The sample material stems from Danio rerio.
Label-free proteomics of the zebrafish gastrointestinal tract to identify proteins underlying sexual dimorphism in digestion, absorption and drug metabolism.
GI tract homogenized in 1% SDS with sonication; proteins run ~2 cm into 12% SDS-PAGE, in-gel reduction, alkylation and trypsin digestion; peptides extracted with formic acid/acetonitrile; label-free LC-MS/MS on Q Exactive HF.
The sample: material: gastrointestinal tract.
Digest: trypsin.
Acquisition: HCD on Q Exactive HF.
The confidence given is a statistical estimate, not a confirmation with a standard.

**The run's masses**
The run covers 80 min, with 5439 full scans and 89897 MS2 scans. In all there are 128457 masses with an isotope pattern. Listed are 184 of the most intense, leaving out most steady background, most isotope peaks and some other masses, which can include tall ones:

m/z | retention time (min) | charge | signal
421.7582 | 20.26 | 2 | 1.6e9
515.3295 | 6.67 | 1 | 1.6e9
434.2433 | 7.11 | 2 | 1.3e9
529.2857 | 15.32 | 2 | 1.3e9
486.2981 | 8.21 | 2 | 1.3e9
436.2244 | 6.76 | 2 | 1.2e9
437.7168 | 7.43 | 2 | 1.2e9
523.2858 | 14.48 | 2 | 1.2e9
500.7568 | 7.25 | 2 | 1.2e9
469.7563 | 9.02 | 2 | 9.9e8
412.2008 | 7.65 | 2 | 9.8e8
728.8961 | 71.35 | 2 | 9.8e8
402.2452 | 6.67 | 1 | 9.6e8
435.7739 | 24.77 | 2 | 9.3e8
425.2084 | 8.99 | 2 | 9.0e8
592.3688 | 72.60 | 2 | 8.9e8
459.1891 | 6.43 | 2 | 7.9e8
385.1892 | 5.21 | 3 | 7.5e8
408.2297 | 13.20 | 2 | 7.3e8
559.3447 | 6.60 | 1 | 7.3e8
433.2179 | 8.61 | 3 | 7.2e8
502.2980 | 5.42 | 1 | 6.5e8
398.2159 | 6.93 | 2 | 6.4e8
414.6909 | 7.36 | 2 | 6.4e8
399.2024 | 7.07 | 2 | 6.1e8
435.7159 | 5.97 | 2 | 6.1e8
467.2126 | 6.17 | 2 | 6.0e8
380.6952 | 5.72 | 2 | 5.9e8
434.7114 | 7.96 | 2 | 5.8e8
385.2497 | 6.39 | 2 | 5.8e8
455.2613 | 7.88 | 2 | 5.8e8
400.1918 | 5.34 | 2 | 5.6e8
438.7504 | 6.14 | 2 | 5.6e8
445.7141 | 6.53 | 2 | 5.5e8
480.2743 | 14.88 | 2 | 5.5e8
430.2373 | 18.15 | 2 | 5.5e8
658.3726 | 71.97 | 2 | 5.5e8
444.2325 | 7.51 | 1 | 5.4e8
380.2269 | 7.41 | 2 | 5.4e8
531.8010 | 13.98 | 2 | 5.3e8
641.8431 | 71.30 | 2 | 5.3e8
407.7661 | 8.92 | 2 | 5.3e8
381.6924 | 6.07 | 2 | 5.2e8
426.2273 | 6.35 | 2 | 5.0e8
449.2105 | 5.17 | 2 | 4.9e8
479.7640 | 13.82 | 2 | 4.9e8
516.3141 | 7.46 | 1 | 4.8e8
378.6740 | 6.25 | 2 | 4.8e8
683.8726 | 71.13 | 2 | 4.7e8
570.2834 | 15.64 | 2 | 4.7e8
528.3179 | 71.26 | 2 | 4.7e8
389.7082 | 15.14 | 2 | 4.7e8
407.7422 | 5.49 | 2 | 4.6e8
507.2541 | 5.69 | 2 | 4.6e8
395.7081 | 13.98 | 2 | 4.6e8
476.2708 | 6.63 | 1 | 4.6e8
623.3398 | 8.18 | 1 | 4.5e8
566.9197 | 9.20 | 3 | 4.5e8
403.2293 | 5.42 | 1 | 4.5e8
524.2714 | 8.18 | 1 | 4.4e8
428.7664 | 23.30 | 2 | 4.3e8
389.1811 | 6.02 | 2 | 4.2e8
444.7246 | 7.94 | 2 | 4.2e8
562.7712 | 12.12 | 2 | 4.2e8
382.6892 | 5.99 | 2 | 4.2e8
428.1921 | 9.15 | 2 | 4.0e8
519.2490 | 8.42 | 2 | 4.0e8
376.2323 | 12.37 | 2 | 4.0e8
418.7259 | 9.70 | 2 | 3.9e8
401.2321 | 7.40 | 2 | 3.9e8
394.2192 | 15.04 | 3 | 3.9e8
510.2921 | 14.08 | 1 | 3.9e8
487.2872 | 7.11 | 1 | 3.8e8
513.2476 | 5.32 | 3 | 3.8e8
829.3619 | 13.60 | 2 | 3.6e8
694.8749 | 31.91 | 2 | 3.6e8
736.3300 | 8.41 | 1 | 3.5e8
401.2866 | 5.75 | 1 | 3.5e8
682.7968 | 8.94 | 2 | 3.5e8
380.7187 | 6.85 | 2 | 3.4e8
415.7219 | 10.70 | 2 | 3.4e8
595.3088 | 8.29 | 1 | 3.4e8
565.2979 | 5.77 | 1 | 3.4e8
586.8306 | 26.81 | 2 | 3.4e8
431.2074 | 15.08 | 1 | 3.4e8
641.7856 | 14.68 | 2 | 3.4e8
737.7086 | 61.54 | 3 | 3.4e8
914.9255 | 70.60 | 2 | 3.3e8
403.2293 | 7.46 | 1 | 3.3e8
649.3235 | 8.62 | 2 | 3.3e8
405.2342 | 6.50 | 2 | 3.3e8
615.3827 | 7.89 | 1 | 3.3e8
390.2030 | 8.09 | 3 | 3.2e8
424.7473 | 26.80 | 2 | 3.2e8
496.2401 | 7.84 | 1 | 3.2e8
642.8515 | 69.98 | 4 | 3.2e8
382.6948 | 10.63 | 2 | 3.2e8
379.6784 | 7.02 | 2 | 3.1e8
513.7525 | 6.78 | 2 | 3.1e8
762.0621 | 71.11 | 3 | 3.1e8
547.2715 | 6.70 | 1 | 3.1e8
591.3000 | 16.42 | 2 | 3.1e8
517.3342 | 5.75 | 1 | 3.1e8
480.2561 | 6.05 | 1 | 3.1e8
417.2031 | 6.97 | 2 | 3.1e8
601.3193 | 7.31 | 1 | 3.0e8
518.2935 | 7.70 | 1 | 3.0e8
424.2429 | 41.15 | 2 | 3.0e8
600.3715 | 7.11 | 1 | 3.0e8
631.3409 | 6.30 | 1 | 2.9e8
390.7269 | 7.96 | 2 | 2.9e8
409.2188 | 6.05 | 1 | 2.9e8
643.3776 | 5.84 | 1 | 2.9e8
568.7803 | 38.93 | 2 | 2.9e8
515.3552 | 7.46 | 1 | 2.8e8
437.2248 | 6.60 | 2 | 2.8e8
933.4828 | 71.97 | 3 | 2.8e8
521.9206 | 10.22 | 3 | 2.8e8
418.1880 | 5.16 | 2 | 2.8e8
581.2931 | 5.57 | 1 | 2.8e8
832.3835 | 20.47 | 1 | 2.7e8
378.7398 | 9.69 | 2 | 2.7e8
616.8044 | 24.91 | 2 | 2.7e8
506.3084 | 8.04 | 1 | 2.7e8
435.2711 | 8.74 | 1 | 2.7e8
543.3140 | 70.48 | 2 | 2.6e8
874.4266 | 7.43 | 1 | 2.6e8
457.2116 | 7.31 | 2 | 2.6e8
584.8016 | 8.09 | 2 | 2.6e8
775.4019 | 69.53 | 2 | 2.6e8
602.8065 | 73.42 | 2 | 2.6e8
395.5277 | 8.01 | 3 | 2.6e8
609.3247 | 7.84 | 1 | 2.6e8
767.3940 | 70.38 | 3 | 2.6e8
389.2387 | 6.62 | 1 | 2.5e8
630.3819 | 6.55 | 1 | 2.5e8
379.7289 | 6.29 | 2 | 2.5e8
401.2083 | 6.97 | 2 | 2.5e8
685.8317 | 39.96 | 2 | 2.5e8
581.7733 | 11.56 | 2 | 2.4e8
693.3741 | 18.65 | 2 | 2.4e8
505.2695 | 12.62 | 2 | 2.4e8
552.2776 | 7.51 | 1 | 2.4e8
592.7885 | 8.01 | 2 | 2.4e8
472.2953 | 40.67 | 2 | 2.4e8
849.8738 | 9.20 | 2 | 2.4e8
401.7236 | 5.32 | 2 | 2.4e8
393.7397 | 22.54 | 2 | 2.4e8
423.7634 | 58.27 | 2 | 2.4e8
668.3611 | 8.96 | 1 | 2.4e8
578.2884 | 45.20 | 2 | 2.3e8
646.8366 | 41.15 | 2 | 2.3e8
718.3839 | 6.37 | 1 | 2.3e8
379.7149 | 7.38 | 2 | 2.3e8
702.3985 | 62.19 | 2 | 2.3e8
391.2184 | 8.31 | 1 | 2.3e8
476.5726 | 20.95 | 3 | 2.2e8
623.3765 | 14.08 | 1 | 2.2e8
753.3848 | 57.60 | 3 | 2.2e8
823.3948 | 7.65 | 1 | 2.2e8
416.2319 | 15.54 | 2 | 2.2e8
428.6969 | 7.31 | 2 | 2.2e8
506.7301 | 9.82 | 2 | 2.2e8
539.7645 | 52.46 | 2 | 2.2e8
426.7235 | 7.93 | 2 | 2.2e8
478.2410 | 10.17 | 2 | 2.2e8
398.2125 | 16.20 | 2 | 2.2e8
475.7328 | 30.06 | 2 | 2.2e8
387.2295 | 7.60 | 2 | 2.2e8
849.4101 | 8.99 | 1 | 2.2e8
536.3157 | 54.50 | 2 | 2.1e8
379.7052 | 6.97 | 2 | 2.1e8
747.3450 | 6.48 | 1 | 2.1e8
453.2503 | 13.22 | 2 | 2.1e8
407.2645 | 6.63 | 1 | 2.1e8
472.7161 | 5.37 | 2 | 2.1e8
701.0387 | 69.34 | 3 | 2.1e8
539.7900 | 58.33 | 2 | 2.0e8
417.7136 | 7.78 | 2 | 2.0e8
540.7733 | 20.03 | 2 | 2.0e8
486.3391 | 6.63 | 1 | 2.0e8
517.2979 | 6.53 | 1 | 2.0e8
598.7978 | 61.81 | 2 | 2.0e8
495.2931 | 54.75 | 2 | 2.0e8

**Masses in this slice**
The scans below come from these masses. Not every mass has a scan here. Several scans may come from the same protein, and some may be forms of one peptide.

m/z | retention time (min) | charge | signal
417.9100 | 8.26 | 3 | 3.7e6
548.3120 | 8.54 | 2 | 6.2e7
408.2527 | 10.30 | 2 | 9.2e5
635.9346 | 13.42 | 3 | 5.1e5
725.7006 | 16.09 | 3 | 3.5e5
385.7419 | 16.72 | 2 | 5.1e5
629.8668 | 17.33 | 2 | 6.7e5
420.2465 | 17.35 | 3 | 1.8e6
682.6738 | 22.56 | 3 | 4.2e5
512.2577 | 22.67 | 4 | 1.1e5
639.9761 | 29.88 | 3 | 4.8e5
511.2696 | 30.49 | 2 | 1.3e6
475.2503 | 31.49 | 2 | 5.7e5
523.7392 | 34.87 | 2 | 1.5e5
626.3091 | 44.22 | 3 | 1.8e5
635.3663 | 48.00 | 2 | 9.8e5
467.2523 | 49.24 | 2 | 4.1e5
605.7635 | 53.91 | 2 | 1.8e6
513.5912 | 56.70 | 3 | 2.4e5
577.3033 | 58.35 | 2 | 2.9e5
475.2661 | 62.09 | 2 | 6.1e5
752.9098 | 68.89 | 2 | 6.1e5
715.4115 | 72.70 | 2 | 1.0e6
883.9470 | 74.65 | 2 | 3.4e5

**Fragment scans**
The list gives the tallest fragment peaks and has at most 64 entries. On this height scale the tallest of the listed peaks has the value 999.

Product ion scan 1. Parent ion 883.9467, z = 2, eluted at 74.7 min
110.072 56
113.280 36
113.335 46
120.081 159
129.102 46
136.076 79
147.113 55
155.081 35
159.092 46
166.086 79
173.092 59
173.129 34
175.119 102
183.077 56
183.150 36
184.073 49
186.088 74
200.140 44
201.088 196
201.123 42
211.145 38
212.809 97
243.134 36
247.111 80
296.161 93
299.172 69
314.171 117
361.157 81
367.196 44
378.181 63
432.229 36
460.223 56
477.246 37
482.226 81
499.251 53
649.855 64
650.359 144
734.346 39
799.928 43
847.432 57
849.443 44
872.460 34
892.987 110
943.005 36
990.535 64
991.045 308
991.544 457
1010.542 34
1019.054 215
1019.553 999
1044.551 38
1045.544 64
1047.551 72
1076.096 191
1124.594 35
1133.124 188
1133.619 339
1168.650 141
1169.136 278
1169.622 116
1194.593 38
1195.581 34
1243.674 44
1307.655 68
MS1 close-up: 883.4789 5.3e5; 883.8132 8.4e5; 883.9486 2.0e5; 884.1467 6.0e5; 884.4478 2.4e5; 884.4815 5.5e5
Peptide call: VM(+15.99)NVLM(+15.99)SILEQVAC(+57.02)K [90%]
Source protein: a variant or close relative of UDP-glucuronosyltransferase (ugt1b2, D3XD61)
Annotation:
| m/z | ion |
|---|---|
| 129.10 | y1-H2O |
| 147.11 | y1 |
| 247.11 | b2 |
| 361.16 | b3 |
| 378.18 | y3 |
| 432.23 | a4 |
| 460.22 | b4 |
| 477.25 | y4 |
| 734.35 | y6 |
| 847.43 | y7 |
| 1047.55 | y9 |
| 1194.59 | y10 |
| 1243.67 | y11-CH4SO |
| 1307.66 | y11 |

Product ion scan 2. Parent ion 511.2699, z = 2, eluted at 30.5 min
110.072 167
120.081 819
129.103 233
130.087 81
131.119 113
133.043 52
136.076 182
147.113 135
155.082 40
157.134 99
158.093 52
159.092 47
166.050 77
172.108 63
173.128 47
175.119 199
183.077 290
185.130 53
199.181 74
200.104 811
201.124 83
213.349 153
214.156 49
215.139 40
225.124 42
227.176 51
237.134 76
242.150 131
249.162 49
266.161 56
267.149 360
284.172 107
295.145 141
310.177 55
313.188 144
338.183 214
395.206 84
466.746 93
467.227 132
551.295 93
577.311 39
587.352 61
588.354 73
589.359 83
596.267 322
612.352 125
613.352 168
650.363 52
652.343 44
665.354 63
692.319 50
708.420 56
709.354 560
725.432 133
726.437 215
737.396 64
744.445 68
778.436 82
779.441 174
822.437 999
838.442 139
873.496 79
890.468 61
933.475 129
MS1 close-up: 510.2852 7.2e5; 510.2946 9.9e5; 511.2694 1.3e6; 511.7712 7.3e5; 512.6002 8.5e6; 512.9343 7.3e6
Peptide call: AQLLEEYR [98%]
Source protein: Plectin isoform X1 (plecb, A0A8M9PDC8)
Annotation:
| m/z | ion |
|---|---|
| 136.08 | immonium Y |
| 158.09 | y1-NH3 |
| 172.11 | a2 |
| 175.12 | y1 |
| 183.08 | b2-NH3 |
| 199.18 | internal-LL-CO |
| 200.10 | b2 |
| 214.16 | internal-QL-CO |
| 227.18 | internal-LL |
| 242.15 | internal-QL |
| 313.19 | b3 |
| 338.18 | y2 |
| 466.75 | y7-H2O 2+ |
| 467.23 | y3 |
| 596.27 | y4 |
| 709.35 | y5 |
| 822.44 | y6 |
| 933.48 | y7-NH3 |

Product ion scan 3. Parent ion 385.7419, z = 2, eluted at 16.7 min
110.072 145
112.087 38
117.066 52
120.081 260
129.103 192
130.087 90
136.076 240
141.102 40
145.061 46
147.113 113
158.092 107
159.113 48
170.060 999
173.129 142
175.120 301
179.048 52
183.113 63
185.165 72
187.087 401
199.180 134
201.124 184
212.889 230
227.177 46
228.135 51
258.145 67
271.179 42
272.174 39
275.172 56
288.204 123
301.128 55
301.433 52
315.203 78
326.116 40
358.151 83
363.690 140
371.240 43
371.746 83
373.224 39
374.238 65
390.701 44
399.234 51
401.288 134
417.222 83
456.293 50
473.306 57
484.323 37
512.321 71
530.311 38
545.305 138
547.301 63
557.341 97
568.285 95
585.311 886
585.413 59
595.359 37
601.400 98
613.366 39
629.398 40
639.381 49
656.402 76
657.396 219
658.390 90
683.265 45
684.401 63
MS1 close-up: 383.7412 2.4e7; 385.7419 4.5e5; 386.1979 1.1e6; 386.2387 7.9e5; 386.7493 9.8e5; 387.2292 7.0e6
Peptide call: ISPVVQK [80%]; LSPVVQK [10%]
These differ only by I and L, which have the same mass.
Source protein: Nardilysin (nrd1a, A0AC58HPQ1)
Annotation for the leading candidate:
| m/z | ion |
|---|---|
| 129.10 | y1-H2O |
| 130.09 | y1-NH3 |
| 147.11 | y1 |
| 173.13 | a2 |
| 183.11 | b2-H2O |
| 201.12 | b2 |
| 258.15 | y2-NH3 |
| 275.17 | y2 |
| 374.24 | y3 |
| 473.31 | y4 |
| 639.38 | y6-H2O |
| 657.40 | y6 |

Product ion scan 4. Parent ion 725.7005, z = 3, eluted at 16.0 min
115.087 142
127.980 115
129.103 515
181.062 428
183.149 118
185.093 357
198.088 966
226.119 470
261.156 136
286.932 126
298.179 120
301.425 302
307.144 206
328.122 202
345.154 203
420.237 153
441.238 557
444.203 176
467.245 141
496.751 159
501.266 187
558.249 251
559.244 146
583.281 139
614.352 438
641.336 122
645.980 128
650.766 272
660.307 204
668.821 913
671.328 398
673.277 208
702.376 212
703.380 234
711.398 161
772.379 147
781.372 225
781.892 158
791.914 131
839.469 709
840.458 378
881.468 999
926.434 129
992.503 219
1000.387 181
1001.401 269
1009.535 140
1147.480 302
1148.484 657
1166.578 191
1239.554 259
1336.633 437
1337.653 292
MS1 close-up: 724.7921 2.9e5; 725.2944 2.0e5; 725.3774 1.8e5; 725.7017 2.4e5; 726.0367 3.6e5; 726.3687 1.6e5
Peptide call: KKEDLPQPN(+0.98)DQPIINHC(+57.02)K [90%]
Source protein: Integrin beta (itgb1b, Q3YAA0)
Annotation:
| m/z | ion |
|---|---|
| 129.10 | b2 2+ |
| 226.12 | internal-PQ |
| 307.14 | y2 |
| 420.24 | b7 2+ |
| 441.24 | y7 2+ |
| 444.20 | y3 |
| 496.75 | y8-NH3 2+ |
| 501.27 | b4 |
| 558.25 | y4 |
| 614.35 | b5 |
| 660.31 | y11-NH3 2+ |
| 668.82 | y11 2+ |
| 671.33 | y5 |
| 711.40 | b6 |
| 772.38 | y13-H2O 2+ |
| 781.37 | y13 2+ |
| 839.47 | b7 |
| 881.47 | y7 |
| 992.50 | y8-NH3 |
| 1009.54 | y8 |
| 1166.58 | b10 |
| 1239.55 | y10 |
| 1336.63 | y11 |

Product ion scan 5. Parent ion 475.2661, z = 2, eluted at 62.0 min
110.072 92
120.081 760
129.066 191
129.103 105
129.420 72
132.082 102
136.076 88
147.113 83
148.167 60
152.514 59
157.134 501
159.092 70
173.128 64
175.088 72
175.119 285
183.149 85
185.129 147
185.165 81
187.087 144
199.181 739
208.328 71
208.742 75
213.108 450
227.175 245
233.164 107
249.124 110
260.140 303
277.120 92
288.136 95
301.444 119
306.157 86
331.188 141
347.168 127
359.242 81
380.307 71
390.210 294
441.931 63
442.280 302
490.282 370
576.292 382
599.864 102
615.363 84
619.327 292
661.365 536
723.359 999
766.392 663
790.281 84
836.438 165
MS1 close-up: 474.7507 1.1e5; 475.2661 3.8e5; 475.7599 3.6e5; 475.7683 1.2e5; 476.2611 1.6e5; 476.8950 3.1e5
Peptide call: LLFWSQR [90%]
Source protein: Plectin isoform X1 (plecb, A0A8M9PDC8)
Annotation:
| m/z | ion |
|---|---|
| 120.08 | immonium F |
| 159.09 | immonium W |
| 175.12 | y1 |
| 199.18 | a2 |
| 227.18 | b2 |
| 390.21 | y3 |
| 576.29 | y4 |
| 723.36 | y5 |
| 836.44 | y6 |

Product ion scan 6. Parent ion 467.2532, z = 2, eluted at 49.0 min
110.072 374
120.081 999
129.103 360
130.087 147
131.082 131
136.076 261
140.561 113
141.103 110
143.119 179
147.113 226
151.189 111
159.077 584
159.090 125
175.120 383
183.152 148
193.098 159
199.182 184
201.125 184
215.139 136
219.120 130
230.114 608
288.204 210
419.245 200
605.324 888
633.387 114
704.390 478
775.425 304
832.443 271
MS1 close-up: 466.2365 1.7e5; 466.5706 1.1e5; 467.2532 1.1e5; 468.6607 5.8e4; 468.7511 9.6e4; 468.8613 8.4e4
Peptide call: TGAVWLMR [99%]
Source protein: UDP-glucuronosyltransferase (ugt1b2, D3XD61)
Annotation:
| m/z | ion |
|---|---|
| 131.08 | a2 |
| 159.08 | b2 |
| 159.09 | immonium W |
| 175.12 | y1 |
| 230.11 | b3 |
| 419.25 | y3 |
| 605.32 | y4 |
| 704.39 | y5 |
| 775.43 | y6 |
| 832.44 | y7 |

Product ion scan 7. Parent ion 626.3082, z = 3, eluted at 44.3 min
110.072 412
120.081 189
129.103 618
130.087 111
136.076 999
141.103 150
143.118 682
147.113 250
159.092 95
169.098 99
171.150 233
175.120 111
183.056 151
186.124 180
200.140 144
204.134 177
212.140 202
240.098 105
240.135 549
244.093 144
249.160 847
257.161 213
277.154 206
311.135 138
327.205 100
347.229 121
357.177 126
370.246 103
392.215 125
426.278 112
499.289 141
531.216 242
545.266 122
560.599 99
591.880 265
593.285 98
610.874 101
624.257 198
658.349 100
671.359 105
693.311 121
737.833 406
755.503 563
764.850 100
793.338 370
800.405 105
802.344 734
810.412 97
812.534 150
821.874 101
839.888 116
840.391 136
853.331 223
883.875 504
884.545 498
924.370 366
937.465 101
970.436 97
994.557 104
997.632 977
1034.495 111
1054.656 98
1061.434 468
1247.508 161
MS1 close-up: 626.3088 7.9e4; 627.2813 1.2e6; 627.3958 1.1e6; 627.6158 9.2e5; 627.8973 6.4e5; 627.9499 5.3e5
Peptide call: VVGFHGDVEHENWVPR [90%]
Source protein: Soluble calcium-activated nucleotidase 1 (cant1b, A0A8M3AXZ6)
Annotation:
| m/z | ion |
|---|---|
| 110.07 | immonium H |
| 120.08 | immonium F |
| 159.09 | immonium W |
| 171.15 | a2 |
| 175.12 | y1 |
| 186.12 | y3 2+ |
| 593.29 | y15 3+ |
| 671.36 | y5 |
| 737.83 | y12 2+ |
| 800.41 | y6 |
| 839.89 | y14 2+ |
| 840.39 | y14 2+ 13C |
| 937.47 | y7 |

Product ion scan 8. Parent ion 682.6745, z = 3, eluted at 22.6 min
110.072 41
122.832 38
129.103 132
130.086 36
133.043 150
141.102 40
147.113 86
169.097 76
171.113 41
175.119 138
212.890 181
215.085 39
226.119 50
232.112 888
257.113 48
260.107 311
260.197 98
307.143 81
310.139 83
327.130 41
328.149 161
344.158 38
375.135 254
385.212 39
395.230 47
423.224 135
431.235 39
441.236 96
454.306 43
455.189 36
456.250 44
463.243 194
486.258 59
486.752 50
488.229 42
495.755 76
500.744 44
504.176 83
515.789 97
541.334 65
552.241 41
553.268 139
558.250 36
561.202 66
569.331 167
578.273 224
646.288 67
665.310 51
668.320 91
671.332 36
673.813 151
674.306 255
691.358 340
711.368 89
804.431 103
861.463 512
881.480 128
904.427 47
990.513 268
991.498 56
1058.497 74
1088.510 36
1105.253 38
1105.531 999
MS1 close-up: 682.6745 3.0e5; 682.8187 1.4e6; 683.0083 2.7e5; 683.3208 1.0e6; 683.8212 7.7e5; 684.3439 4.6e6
Against scan 4, the neutral mass is about 129.08 Da lighter. The peaks in common include scan 4's y2, y4, y5, y7 and y7 2+.
Peptide call: KEDLPQPNDQPIINHC(+57.02)K [90%]
Source protein: Integrin beta (itgb1b, Q3YAA0)
Annotation:
| m/z | ion |
|---|---|
| 110.07 | immonium H |
| 129.10 | y1-H2O |
| 130.09 | y1-NH3 |
| 133.04 | immonium C(cam) |
| 147.11 | y1 |
| 307.14 | y2 |
| 441.24 | y7 2+ |
| 486.26 | b4 |
| 558.25 | y4 |
| 668.32 | y11 2+ |
| 671.33 | y5 |
| 711.37 | b6 |
| 881.48 | y7 |

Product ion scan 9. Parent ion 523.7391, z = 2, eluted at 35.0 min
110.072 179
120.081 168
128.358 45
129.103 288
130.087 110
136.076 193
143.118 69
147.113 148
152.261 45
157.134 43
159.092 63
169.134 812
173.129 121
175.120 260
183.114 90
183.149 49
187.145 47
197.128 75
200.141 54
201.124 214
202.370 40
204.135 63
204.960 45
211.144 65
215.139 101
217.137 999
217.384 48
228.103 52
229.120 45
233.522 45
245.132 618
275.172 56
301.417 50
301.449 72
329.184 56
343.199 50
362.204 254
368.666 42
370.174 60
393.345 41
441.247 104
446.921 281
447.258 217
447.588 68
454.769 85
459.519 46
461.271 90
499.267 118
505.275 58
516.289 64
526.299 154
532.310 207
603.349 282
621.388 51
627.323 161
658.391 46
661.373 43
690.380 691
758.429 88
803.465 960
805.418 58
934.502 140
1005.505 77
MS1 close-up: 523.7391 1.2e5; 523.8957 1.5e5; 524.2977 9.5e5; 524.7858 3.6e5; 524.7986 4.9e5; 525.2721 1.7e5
Peptide call: no reliable match
Some peaks fit a peptide that may have been co-isolated: LMLSAAVSAGK (2+), giving y1 147.11, y2 204.14, b2 245.13, y3 275.17, y4 362.20, y5 461.27, y6 532.31, y7 603.35, y8 690.38, y9 803.47, y10 934.50

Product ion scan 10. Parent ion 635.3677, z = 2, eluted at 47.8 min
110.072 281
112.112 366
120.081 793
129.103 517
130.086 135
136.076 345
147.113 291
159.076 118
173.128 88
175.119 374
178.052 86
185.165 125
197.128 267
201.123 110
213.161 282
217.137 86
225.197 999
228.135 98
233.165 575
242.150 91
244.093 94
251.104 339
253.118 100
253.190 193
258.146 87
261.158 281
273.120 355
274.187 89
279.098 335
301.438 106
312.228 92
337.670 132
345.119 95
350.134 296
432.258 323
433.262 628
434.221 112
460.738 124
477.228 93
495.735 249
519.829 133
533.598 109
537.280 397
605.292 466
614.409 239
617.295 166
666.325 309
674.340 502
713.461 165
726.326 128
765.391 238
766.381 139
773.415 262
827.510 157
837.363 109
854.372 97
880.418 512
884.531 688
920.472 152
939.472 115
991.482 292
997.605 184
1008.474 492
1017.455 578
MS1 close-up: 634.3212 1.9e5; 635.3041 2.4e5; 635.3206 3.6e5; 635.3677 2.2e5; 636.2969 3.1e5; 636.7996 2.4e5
Peptide call: TGNLGNVVQIVR [90%]
Source protein: Large ribosomal subunit protein eL22 (rpl22l1, Q0VFW0)
Annotation:
| m/z | ion |
|---|---|
| 159.08 | b2 |
| 175.12 | y1 |
| 273.12 | b3 |
| 274.19 | y2 |
| 713.46 | y6 |
| 827.51 | y7 |
| 884.53 | y8 |

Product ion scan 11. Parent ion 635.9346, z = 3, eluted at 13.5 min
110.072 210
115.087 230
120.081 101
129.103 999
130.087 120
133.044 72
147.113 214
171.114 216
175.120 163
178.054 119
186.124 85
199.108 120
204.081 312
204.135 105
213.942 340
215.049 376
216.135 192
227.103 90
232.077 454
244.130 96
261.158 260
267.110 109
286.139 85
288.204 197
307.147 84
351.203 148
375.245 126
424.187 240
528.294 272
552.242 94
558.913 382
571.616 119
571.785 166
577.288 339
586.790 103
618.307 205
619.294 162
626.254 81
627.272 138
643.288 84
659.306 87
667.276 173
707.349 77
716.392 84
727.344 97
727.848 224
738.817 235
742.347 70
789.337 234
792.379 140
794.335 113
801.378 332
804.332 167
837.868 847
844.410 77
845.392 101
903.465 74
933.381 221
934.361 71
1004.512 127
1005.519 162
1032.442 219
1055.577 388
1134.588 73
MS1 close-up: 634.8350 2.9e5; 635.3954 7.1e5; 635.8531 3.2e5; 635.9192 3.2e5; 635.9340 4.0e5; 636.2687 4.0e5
Peptide call: AC(+57.02)PTC(+57.02)GNLVEHDTSGC(+57.02)K [99%]
Source protein: Si:ch211-212k18.15 (si:ch211-212k18.15, A0A8M9Q8F1)
Annotation:
| m/z | ion |
|---|---|
| 110.07 | immonium H |
| 129.10 | y1-H2O |
| 130.09 | y1-NH3 |
| 133.04 | immonium C(cam) |
| 147.11 | y1 |
| 204.08 | a2 |
| 232.08 | b2 |
| 307.15 | y2 |
| 552.24 | y5 |
| 558.91 | y15 3+ |
| 643.29 | internal-PTC(+57.02)GNL |
| 667.28 | y6 |
| 738.82 | y13 2+ |
| 789.34 | y14 2+ |
| 804.33 | y7 |
| 837.87 | y15 2+ |
| 933.38 | y8 |
| 1032.44 | y9 |

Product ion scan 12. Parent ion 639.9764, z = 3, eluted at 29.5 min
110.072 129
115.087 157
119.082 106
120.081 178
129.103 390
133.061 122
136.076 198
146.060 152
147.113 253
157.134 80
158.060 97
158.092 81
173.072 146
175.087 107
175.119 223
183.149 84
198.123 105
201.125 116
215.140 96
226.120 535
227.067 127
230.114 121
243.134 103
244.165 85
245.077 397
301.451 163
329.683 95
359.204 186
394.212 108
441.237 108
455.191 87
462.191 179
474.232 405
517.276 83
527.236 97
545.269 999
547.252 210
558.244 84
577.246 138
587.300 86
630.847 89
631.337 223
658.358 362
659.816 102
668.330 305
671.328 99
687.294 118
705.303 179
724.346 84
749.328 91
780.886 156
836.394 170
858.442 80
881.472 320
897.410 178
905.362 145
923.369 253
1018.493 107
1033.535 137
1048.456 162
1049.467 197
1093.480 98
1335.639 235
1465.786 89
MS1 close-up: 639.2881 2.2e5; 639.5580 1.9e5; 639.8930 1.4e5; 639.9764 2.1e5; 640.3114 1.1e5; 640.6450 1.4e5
Compared with scan 8, this peptide measures about 128.09 Da lighter. The peaks in common include that scan's y1, y4, y5, y7, y7 2+ and y11 2+.
Peptide call: EDLPQPNDQPIINHC(+57.02)K [90%]
Source protein: Integrin beta (itgb1b, Q3YAA0)
Annotation:
| m/z | ion |
|---|---|
| 110.07 | immonium H |
| 129.10 | y1-H2O |
| 147.11 | y1 |
| 227.07 | b2-H2O |
| 245.08 | b2 |
| 441.24 | y7 2+ |
| 455.19 | internal-QPND |
| 558.24 | y4 |
| 659.82 | y11-NH3 2+ |
| 668.33 | y11 2+ |
| 671.33 | y5 |
| 780.89 | y13 2+ |
| 881.47 | y7 |
| 1335.64 | y11 |

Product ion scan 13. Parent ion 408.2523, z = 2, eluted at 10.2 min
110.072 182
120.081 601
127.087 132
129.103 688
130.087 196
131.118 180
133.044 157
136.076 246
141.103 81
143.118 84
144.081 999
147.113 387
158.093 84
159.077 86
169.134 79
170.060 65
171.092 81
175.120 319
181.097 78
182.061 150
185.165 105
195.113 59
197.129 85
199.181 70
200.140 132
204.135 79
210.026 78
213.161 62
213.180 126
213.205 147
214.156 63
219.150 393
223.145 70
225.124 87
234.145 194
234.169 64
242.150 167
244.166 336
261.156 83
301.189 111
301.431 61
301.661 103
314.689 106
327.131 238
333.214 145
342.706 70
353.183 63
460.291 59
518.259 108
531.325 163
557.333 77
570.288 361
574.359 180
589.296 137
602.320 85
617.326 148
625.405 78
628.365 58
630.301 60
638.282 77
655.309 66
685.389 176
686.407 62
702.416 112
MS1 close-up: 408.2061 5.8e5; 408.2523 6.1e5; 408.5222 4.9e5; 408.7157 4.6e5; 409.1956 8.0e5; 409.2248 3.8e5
Peptide call: LQQIVSK [90%]
Source protein: Plectin isoform X1 (plecb, A0A8M9PDC8)
Annotation:
| m/z | ion |
|---|---|
| 129.10 | y1-H2O |
| 130.09 | y1-NH3 |
| 147.11 | y1 |
| 214.16 | a2 |
| 225.12 | b2-NH3 |
| 234.15 | y2 |
| 242.15 | b2 |
| 333.21 | y3 |
| 342.71 | y6-H2O 2+ |
| 353.18 | b3-NH3 |
| 557.33 | y5-NH3 |
| 574.36 | y5 |
| 685.39 | y6-NH3 |
| 702.42 | y6 |

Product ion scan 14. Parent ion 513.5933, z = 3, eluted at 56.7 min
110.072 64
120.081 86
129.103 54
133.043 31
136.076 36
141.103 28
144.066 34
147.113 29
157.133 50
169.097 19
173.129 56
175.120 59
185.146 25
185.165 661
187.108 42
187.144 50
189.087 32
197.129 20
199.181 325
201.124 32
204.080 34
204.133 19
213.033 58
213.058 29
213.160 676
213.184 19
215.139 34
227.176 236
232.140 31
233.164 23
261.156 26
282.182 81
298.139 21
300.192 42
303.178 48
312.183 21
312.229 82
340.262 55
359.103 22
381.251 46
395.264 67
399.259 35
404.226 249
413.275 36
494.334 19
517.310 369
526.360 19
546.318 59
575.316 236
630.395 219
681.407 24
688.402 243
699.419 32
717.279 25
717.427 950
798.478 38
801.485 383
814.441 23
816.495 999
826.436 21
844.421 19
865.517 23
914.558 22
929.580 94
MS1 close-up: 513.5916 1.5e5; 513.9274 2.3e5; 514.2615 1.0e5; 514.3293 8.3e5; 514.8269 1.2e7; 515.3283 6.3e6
Peptide call: DTC(+57.02)APEAILHAVGGK [55%]; other [45%]
Source protein: 3'(2'),5'-bisphosphate nucleotidase 1 isoform X1 (bpnt1, A0ACD6B7E4), if the peptide is right
Annotation:
| m/z | ion |
|---|---|
| 110.07 | immonium H |
| 129.10 | y1-H2O |
| 133.04 | immonium C(cam) |
| 147.11 | y1 |
| 187.11 | y2-NH3 |
| 189.09 | a2 |
| 204.13 | y2 |
| 261.16 | y3 |
| 359.10 | b3-H2O |
| 546.32 | y11 2+ |
| 681.41 | y7 |
| 865.52 | y9 |

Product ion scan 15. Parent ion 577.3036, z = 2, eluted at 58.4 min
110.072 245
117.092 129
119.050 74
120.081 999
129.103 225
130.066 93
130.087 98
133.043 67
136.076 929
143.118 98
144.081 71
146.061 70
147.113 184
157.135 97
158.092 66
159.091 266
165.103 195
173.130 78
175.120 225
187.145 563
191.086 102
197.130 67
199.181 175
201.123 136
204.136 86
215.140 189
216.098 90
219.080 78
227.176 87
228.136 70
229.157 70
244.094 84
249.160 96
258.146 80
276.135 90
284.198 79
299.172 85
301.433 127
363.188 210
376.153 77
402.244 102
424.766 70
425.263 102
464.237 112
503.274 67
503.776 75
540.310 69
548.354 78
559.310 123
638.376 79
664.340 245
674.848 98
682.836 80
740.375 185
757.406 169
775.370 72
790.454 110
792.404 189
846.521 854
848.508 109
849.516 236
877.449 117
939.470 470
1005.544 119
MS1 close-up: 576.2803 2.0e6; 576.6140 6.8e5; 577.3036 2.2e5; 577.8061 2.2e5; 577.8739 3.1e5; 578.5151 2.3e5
Peptide call: TIFQFDVQR [99%]
Source protein: Nardilysin (nrd1a, A0AC58HPQ1)
Annotation:
| m/z | ion |
|---|---|
| 120.08 | immonium F |
| 158.09 | y1-NH3 |
| 175.12 | y1 |
| 187.15 | a2 |
| 197.13 | b2-H2O |
| 215.14 | b2 |
| 402.24 | y3 |
| 664.34 | y5 |
| 775.37 | y6-NH3 |
| 792.40 | y6 |
| 939.47 | y7 |

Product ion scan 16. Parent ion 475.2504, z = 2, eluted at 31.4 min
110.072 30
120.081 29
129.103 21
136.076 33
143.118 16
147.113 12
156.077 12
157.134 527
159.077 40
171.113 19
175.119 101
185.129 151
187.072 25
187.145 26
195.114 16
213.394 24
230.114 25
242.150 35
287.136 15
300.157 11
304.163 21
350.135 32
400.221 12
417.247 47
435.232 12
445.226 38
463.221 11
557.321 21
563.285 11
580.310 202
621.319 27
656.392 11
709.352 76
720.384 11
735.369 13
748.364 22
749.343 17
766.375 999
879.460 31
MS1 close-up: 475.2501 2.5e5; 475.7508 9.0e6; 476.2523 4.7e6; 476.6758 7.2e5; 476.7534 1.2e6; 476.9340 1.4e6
Against scan 6, this peptide measures about 15.99 Da heavier. Shared peaks include that scan's b2, b3 and y1. Moved by the same mass: that scan's y4 to 621.32, y5 to 720.38.
Peptide call: TGAVWLM(+15.99)R [90%]
Source protein: UDP-glucuronosyltransferase (ugt1b2, D3XD61)
Annotation:
| m/z | ion |
|---|---|
| 159.08 | b2 |
| 175.12 | y1 |
| 230.11 | b3 |
| 557.32 | y4-CH4SO |
| 621.32 | y4 |
| 656.39 | y5-CH4SO |
| 720.38 | y5 |
Probable second peptide in the scan: ALGEYLER (2+), giving b2 185.13, b3 242.15, y2 304.16, y3 417.25, y4 580.31, y5 709.35, y6 766.38, y7 879.46

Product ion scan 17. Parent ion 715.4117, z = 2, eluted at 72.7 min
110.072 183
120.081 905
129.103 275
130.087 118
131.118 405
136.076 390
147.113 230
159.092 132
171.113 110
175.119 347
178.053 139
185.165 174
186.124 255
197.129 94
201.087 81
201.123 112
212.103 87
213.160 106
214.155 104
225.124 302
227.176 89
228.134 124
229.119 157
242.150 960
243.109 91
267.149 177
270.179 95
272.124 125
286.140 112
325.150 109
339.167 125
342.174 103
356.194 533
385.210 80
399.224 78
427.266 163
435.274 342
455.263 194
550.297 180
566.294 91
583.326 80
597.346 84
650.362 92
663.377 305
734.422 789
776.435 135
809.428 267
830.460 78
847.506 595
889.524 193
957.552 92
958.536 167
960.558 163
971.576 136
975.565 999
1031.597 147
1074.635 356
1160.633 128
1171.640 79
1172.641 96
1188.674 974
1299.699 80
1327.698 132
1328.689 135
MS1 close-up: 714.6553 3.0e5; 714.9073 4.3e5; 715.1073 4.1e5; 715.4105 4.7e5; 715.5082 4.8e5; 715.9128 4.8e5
Peptide call: LQNVQIALDFLR [99%]
Source protein: Plectin isoform X1 (plecb, A0A8M9PDC8)
Annotation:
| m/z | ion |
|---|---|
| 120.08 | immonium F |
| 175.12 | y1 |
| 201.12 | internal-LD-CO |
| 214.16 | a2 |
| 225.12 | b2-NH3 |
| 228.13 | internal-VQ |
| 229.12 | internal-LD |
| 242.15 | b2 |
| 243.11 | internal-QN |
| 339.17 | b3-NH3 |
| 356.19 | b3 |
| 427.27 | a4 |
| 435.27 | y3 |
| 455.26 | b4 |
| 550.30 | y4 |
| 566.29 | b5-NH3 |
| 583.33 | b5 |
| 650.36 | y11-NH3 2+ |
| 734.42 | y6 |
| 847.51 | y7 |
| 957.55 | y8-H2O |
| 958.54 | y8-NH3 |
| 975.57 | y8 |
| 1074.64 | y9 |
| 1171.64 | y10-NH3 |
| 1172.64 | y10-NH3 13C |
| 1188.67 | y10 |
| 1299.70 | y11-NH3 |

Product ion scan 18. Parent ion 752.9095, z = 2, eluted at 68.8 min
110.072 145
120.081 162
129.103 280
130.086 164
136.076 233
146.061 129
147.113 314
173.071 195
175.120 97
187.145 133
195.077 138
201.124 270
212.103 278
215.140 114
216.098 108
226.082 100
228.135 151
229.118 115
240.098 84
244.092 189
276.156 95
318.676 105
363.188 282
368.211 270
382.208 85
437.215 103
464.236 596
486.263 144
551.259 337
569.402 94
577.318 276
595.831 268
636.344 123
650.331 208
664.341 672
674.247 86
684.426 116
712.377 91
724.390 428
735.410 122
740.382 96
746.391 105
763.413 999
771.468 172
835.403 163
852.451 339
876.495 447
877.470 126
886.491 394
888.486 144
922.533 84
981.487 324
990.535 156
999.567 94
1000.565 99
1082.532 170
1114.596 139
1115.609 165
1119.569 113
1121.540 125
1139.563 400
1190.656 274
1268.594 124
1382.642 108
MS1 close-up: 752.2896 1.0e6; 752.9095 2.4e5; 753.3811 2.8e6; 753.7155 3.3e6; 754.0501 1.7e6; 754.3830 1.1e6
Peptide call: VTNPGNSFLSTVIR [45%]; other [55%]
Source protein: UDP-glucuronosyltransferase (ugt1b2, D3XD61), if the peptide is right
Annotation:
| m/z | ion |
|---|---|
| 120.08 | immonium F |
| 175.12 | y1 |
| 201.12 | b2 |
| 595.83 | y11 2+ |
| 922.53 | y8 |
| 1190.66 | y11 |

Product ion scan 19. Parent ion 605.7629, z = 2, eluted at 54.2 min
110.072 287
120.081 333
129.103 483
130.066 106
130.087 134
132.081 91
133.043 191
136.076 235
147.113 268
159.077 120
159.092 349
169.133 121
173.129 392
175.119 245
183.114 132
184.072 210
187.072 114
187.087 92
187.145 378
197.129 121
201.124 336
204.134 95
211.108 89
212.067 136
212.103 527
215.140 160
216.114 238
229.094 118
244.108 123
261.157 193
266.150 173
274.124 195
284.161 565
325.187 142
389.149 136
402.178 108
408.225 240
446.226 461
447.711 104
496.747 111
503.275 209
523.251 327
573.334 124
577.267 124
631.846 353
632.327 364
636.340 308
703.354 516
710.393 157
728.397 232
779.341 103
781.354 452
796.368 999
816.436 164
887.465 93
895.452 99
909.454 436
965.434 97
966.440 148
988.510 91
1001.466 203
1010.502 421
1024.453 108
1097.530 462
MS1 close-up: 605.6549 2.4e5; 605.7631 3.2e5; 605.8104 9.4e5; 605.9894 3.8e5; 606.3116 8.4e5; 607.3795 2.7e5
Peptide call: no reliable match
Some peaks fit a peptide that may have been co-isolated: LSTLC(+57.02)IDFNK (2+), giving y1 147.11, b2 201.12, y2 261.16, y3 408.23, y4 523.25, y5 636.34, y6 796.37, y7 909.45, y8 1010.50, y9 1097.53

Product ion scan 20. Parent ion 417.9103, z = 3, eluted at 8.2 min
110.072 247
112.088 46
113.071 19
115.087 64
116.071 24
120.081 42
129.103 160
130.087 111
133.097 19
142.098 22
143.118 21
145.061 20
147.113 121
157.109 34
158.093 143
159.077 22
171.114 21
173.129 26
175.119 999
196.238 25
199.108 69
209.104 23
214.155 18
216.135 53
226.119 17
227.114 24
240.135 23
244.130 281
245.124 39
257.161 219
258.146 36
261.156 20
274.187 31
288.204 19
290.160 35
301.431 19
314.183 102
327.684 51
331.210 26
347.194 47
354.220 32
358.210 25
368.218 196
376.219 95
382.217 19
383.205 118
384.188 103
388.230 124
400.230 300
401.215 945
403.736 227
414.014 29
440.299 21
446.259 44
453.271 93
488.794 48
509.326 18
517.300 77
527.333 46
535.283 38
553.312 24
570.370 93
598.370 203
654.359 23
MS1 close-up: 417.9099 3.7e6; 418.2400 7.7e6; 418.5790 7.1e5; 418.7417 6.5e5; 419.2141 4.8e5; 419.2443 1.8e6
Peptide call: RLVASAHAVAEK [99%]
Source protein: 3'(2'),5'-bisphosphate nucleotidase 1 isoform X1 (bpnt1, A0ACD6B7E4)
Annotation:
| m/z | ion |
|---|---|
| 110.07 | immonium H |
| 112.09 | immonium R-NH3 |
| 129.10 | y1-H2O |
| 130.09 | y1-NH3 |
| 147.11 | y1 |
| 258.15 | y2-H2O |
| 327.68 | y6 2+ |
| 347.19 | y3 |
| 368.22 | b7 2+ |
| 403.74 | b8 2+ |
| 440.30 | b4 |
| 446.26 | y4 |
| 453.27 | b9 2+ |
| 488.79 | b10 2+ |
| 509.33 | b5-H2O |
| 517.30 | y5 |
| 527.33 | b5 |
| 553.31 | b11 2+ |
| 598.37 | b6 |
| 654.36 | y6 |

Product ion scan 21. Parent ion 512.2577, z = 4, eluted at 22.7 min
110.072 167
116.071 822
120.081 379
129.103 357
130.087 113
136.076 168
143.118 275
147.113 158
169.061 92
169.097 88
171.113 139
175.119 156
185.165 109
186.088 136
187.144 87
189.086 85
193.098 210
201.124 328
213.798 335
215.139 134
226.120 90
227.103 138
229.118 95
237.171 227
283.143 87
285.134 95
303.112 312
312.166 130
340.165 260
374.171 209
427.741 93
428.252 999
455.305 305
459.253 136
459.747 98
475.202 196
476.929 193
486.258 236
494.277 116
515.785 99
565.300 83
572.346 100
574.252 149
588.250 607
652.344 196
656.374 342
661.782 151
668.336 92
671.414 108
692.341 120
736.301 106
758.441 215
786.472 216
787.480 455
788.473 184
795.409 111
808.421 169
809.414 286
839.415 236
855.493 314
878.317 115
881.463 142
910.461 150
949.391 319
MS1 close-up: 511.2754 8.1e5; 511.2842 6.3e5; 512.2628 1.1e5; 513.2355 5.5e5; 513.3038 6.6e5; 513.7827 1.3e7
The same neutral mass as scan 8, at another charge and at about the same time. Recurring here: that scan's b4, y1 and y7.
Peptide call: KEDLPQPNDQPIINHC(+57.02)K [90%]
Source protein: Integrin beta (itgb1b, Q3YAA0)
Annotation:
| m/z | ion |
|---|---|
| 110.07 | immonium H |
| 129.10 | y1-H2O |
| 130.09 | y1-NH3 |
| 147.11 | y1 |
| 486.26 | b4 |
| 565.30 | b5-H2O |
| 668.34 | y11 2+ |
| 808.42 | b7 |
| 881.46 | y7 |

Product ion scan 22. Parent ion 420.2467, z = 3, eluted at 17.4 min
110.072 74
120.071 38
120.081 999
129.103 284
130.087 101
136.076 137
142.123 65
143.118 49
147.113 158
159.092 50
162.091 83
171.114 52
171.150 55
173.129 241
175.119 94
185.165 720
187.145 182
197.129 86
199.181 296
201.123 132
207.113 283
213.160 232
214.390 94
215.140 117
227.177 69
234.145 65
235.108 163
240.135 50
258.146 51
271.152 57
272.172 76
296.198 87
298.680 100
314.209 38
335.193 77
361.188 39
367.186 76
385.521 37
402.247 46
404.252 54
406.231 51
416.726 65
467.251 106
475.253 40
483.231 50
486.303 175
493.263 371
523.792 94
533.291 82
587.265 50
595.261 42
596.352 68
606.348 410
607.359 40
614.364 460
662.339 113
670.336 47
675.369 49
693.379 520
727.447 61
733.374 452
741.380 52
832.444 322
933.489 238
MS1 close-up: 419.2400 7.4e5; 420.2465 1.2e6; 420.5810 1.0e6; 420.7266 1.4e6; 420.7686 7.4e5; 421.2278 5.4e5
Peptide call: IVLTVAEEKEK [99%]
Source protein: Plectin isoform X1 (plecb, A0A8M9PDC8)
Annotation:
| m/z | ion |
|---|---|
| 129.10 | y1-H2O |
| 130.09 | y1-NH3 |
| 147.11 | y1 |
| 185.17 | a2 |
| 213.16 | b2 |
| 258.15 | y2-H2O |
| 296.20 | internal-VLT-H2O |
| 314.21 | internal-VLT |
| 404.25 | y3 |
| 416.73 | y7 2+ |
| 467.25 | y8 2+ |
| 523.79 | y9 2+ |
| 533.29 | y4 |
| 662.34 | y5 |
| 733.37 | y6 |
| 832.44 | y7 |
| 933.49 | y8 |
Probable second peptide in the scan: FSISATSK (2+), giving y2 234.15, b2 235.11, y3 335.19, y4 406.23, y5 493.26, y6 606.35, y7 693.38

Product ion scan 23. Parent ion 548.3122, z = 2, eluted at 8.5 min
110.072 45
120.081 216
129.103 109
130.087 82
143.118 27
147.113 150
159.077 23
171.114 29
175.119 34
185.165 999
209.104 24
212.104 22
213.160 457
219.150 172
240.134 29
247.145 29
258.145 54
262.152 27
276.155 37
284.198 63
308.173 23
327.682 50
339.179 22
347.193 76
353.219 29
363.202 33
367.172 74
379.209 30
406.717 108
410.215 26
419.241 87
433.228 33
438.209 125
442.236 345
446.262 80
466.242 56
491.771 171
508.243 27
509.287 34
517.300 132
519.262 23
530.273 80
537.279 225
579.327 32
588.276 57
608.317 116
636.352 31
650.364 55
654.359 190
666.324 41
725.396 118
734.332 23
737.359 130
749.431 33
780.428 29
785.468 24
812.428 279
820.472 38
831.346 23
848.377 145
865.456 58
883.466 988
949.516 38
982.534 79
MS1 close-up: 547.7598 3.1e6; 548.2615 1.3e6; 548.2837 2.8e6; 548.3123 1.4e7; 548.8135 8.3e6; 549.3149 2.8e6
Compared with scan 20, this peptide measures about 156.10 Da lighter. Recurring here: that scan's y1, y3, y4, y5, y6 and y6 2+. Shifted by that mass: scan 20's b4 to 284.20 (b3 here).
Peptide call: LVASAHAVAEK [99%]
Source protein: 3'(2'),5'-bisphosphate nucleotidase 1 isoform X1 (bpnt1, A0ACD6B7E4)
Annotation:
| m/z | ion |
|---|---|
| 110.07 | immonium H |
| 129.10 | y1-H2O |
| 130.09 | y1-NH3 |
| 143.12 | internal-VA-CO |
| 147.11 | y1 |
| 159.08 | internal-AS |
| 171.11 | internal-VA |
| 185.17 | a2 |
| 209.10 | internal-AH |
| 213.16 | b2 |
| 258.15 | y2-H2O |
| 276.16 | y2 |
| 284.20 | b3 |
| 308.17 | internal-HAV |
| 327.68 | y6 2+ |
| 347.19 | y3 |
| 353.22 | b4-H2O |
| 363.20 | y7 2+ |
| 367.17 | internal-ASAH |
| 379.21 | internal-AHAV |
| 406.72 | y8 2+ |
| 433.23 | y9-H2O 2+ |
| 442.24 | y9 2+ |
| 446.26 | y4 |
| 491.77 | y10 2+ |
| 517.30 | y5 |
| 579.33 | b6 |
| 636.35 | y6-H2O |
| 650.36 | b7 |
| 654.36 | y6 |
| 725.40 | y7 |
| 749.43 | b8 |
| 812.43 | y8 |
| 820.47 | b9 |
| 865.46 | y9-H2O |
| 883.47 | y9 |
| 949.52 | b10 |
| 982.53 | y10 |

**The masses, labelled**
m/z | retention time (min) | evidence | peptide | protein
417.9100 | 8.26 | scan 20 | RLVASAHAVAEK | bpnt1
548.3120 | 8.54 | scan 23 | LVASAHAVAEK | bpnt1
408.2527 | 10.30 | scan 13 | LQQIVSK | plecb
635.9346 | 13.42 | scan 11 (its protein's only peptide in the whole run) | AC(+57.02)PTC(+57.02)GNLVEHDTSGC(+57.02)K | si:ch211-212k18.15 (rests on one peptide)
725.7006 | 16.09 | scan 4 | KKEDLPQPN(+0.98)DQPIINHC(+57.02)K | itgb1b
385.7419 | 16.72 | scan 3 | ISPVVQK (I or L uncertain) | nrd1a
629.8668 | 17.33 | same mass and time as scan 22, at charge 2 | IVLTVAEEKEK | plecb
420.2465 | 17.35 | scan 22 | IVLTVAEEKEK | plecb
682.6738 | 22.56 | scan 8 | KEDLPQPNDQPIINHC(+57.02)K | itgb1b
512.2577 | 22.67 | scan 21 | KEDLPQPNDQPIINHC(+57.02)K | itgb1b
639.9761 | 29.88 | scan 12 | EDLPQPNDQPIINHC(+57.02)K | itgb1b
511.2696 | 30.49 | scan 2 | AQLLEEYR | plecb
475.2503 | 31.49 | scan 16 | TGAVWLM(+15.99)R | ugt1b2
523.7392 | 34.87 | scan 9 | unknown | -
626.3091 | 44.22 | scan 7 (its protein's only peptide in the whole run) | VVGFHGDVEHENWVPR | cant1b (rests on one peptide)
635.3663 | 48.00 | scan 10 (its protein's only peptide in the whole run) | TGNLGNVVQIVR | rpl22l1 (rests on one peptide)
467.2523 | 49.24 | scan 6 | TGAVWLMR | ugt1b2
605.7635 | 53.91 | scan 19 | unknown | -
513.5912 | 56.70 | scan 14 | DTC(+57.02)APEAILHAVGGK (uncertain) | bpnt1, if the peptide is right
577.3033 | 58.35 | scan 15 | TIFQFDVQR | nrd1a
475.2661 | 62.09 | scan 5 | LLFWSQR | plecb
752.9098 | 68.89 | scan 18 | VTNPGNSFLSTVIR (only a guess) | ugt1b2, if the peptide is right
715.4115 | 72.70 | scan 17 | LQNVQIALDFLR | plecb
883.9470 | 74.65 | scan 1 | VM(+15.99)NVLM(+15.99)SILEQVAC(+57.02)K | a variant or close relative of ugt1b2

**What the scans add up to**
- Scans 1, 6 and 16: 2 peptides of UDP-glucuronosyltransferase (ugt1b2, D3XD61) or of its close relatives. Scan 18 may belong here too.
- Scans 2, 5, 13, 17 and 22: 5 peptides of Plectin isoform X1 (plecb, A0A8M9PDC8). These scans cover residues 1494-1505, 1562-1568, 1792-1798, 4346-4356 and 4983-4990 of its 5908 residues.
- Scans 3 and 15: 2 peptides of Nardilysin (nrd1a, A0AC58HPQ1). These scans cover residues 207-215 and 646-652 of its 1091 residues.
- Scans 4, 8, 12 and 21: 3 peptides of Integrin beta (itgb1b, Q3YAA0). These scans cover residues 672-689 of its 795 residues.
- Scans 20 and 23: 2 peptides of 3'(2'),5'-bisphosphate nucleotidase 1 isoform X1 (bpnt1, A0ACD6B7E4). These scans cover residues 10-21 of its 331 residues. Scan 14 may belong here too.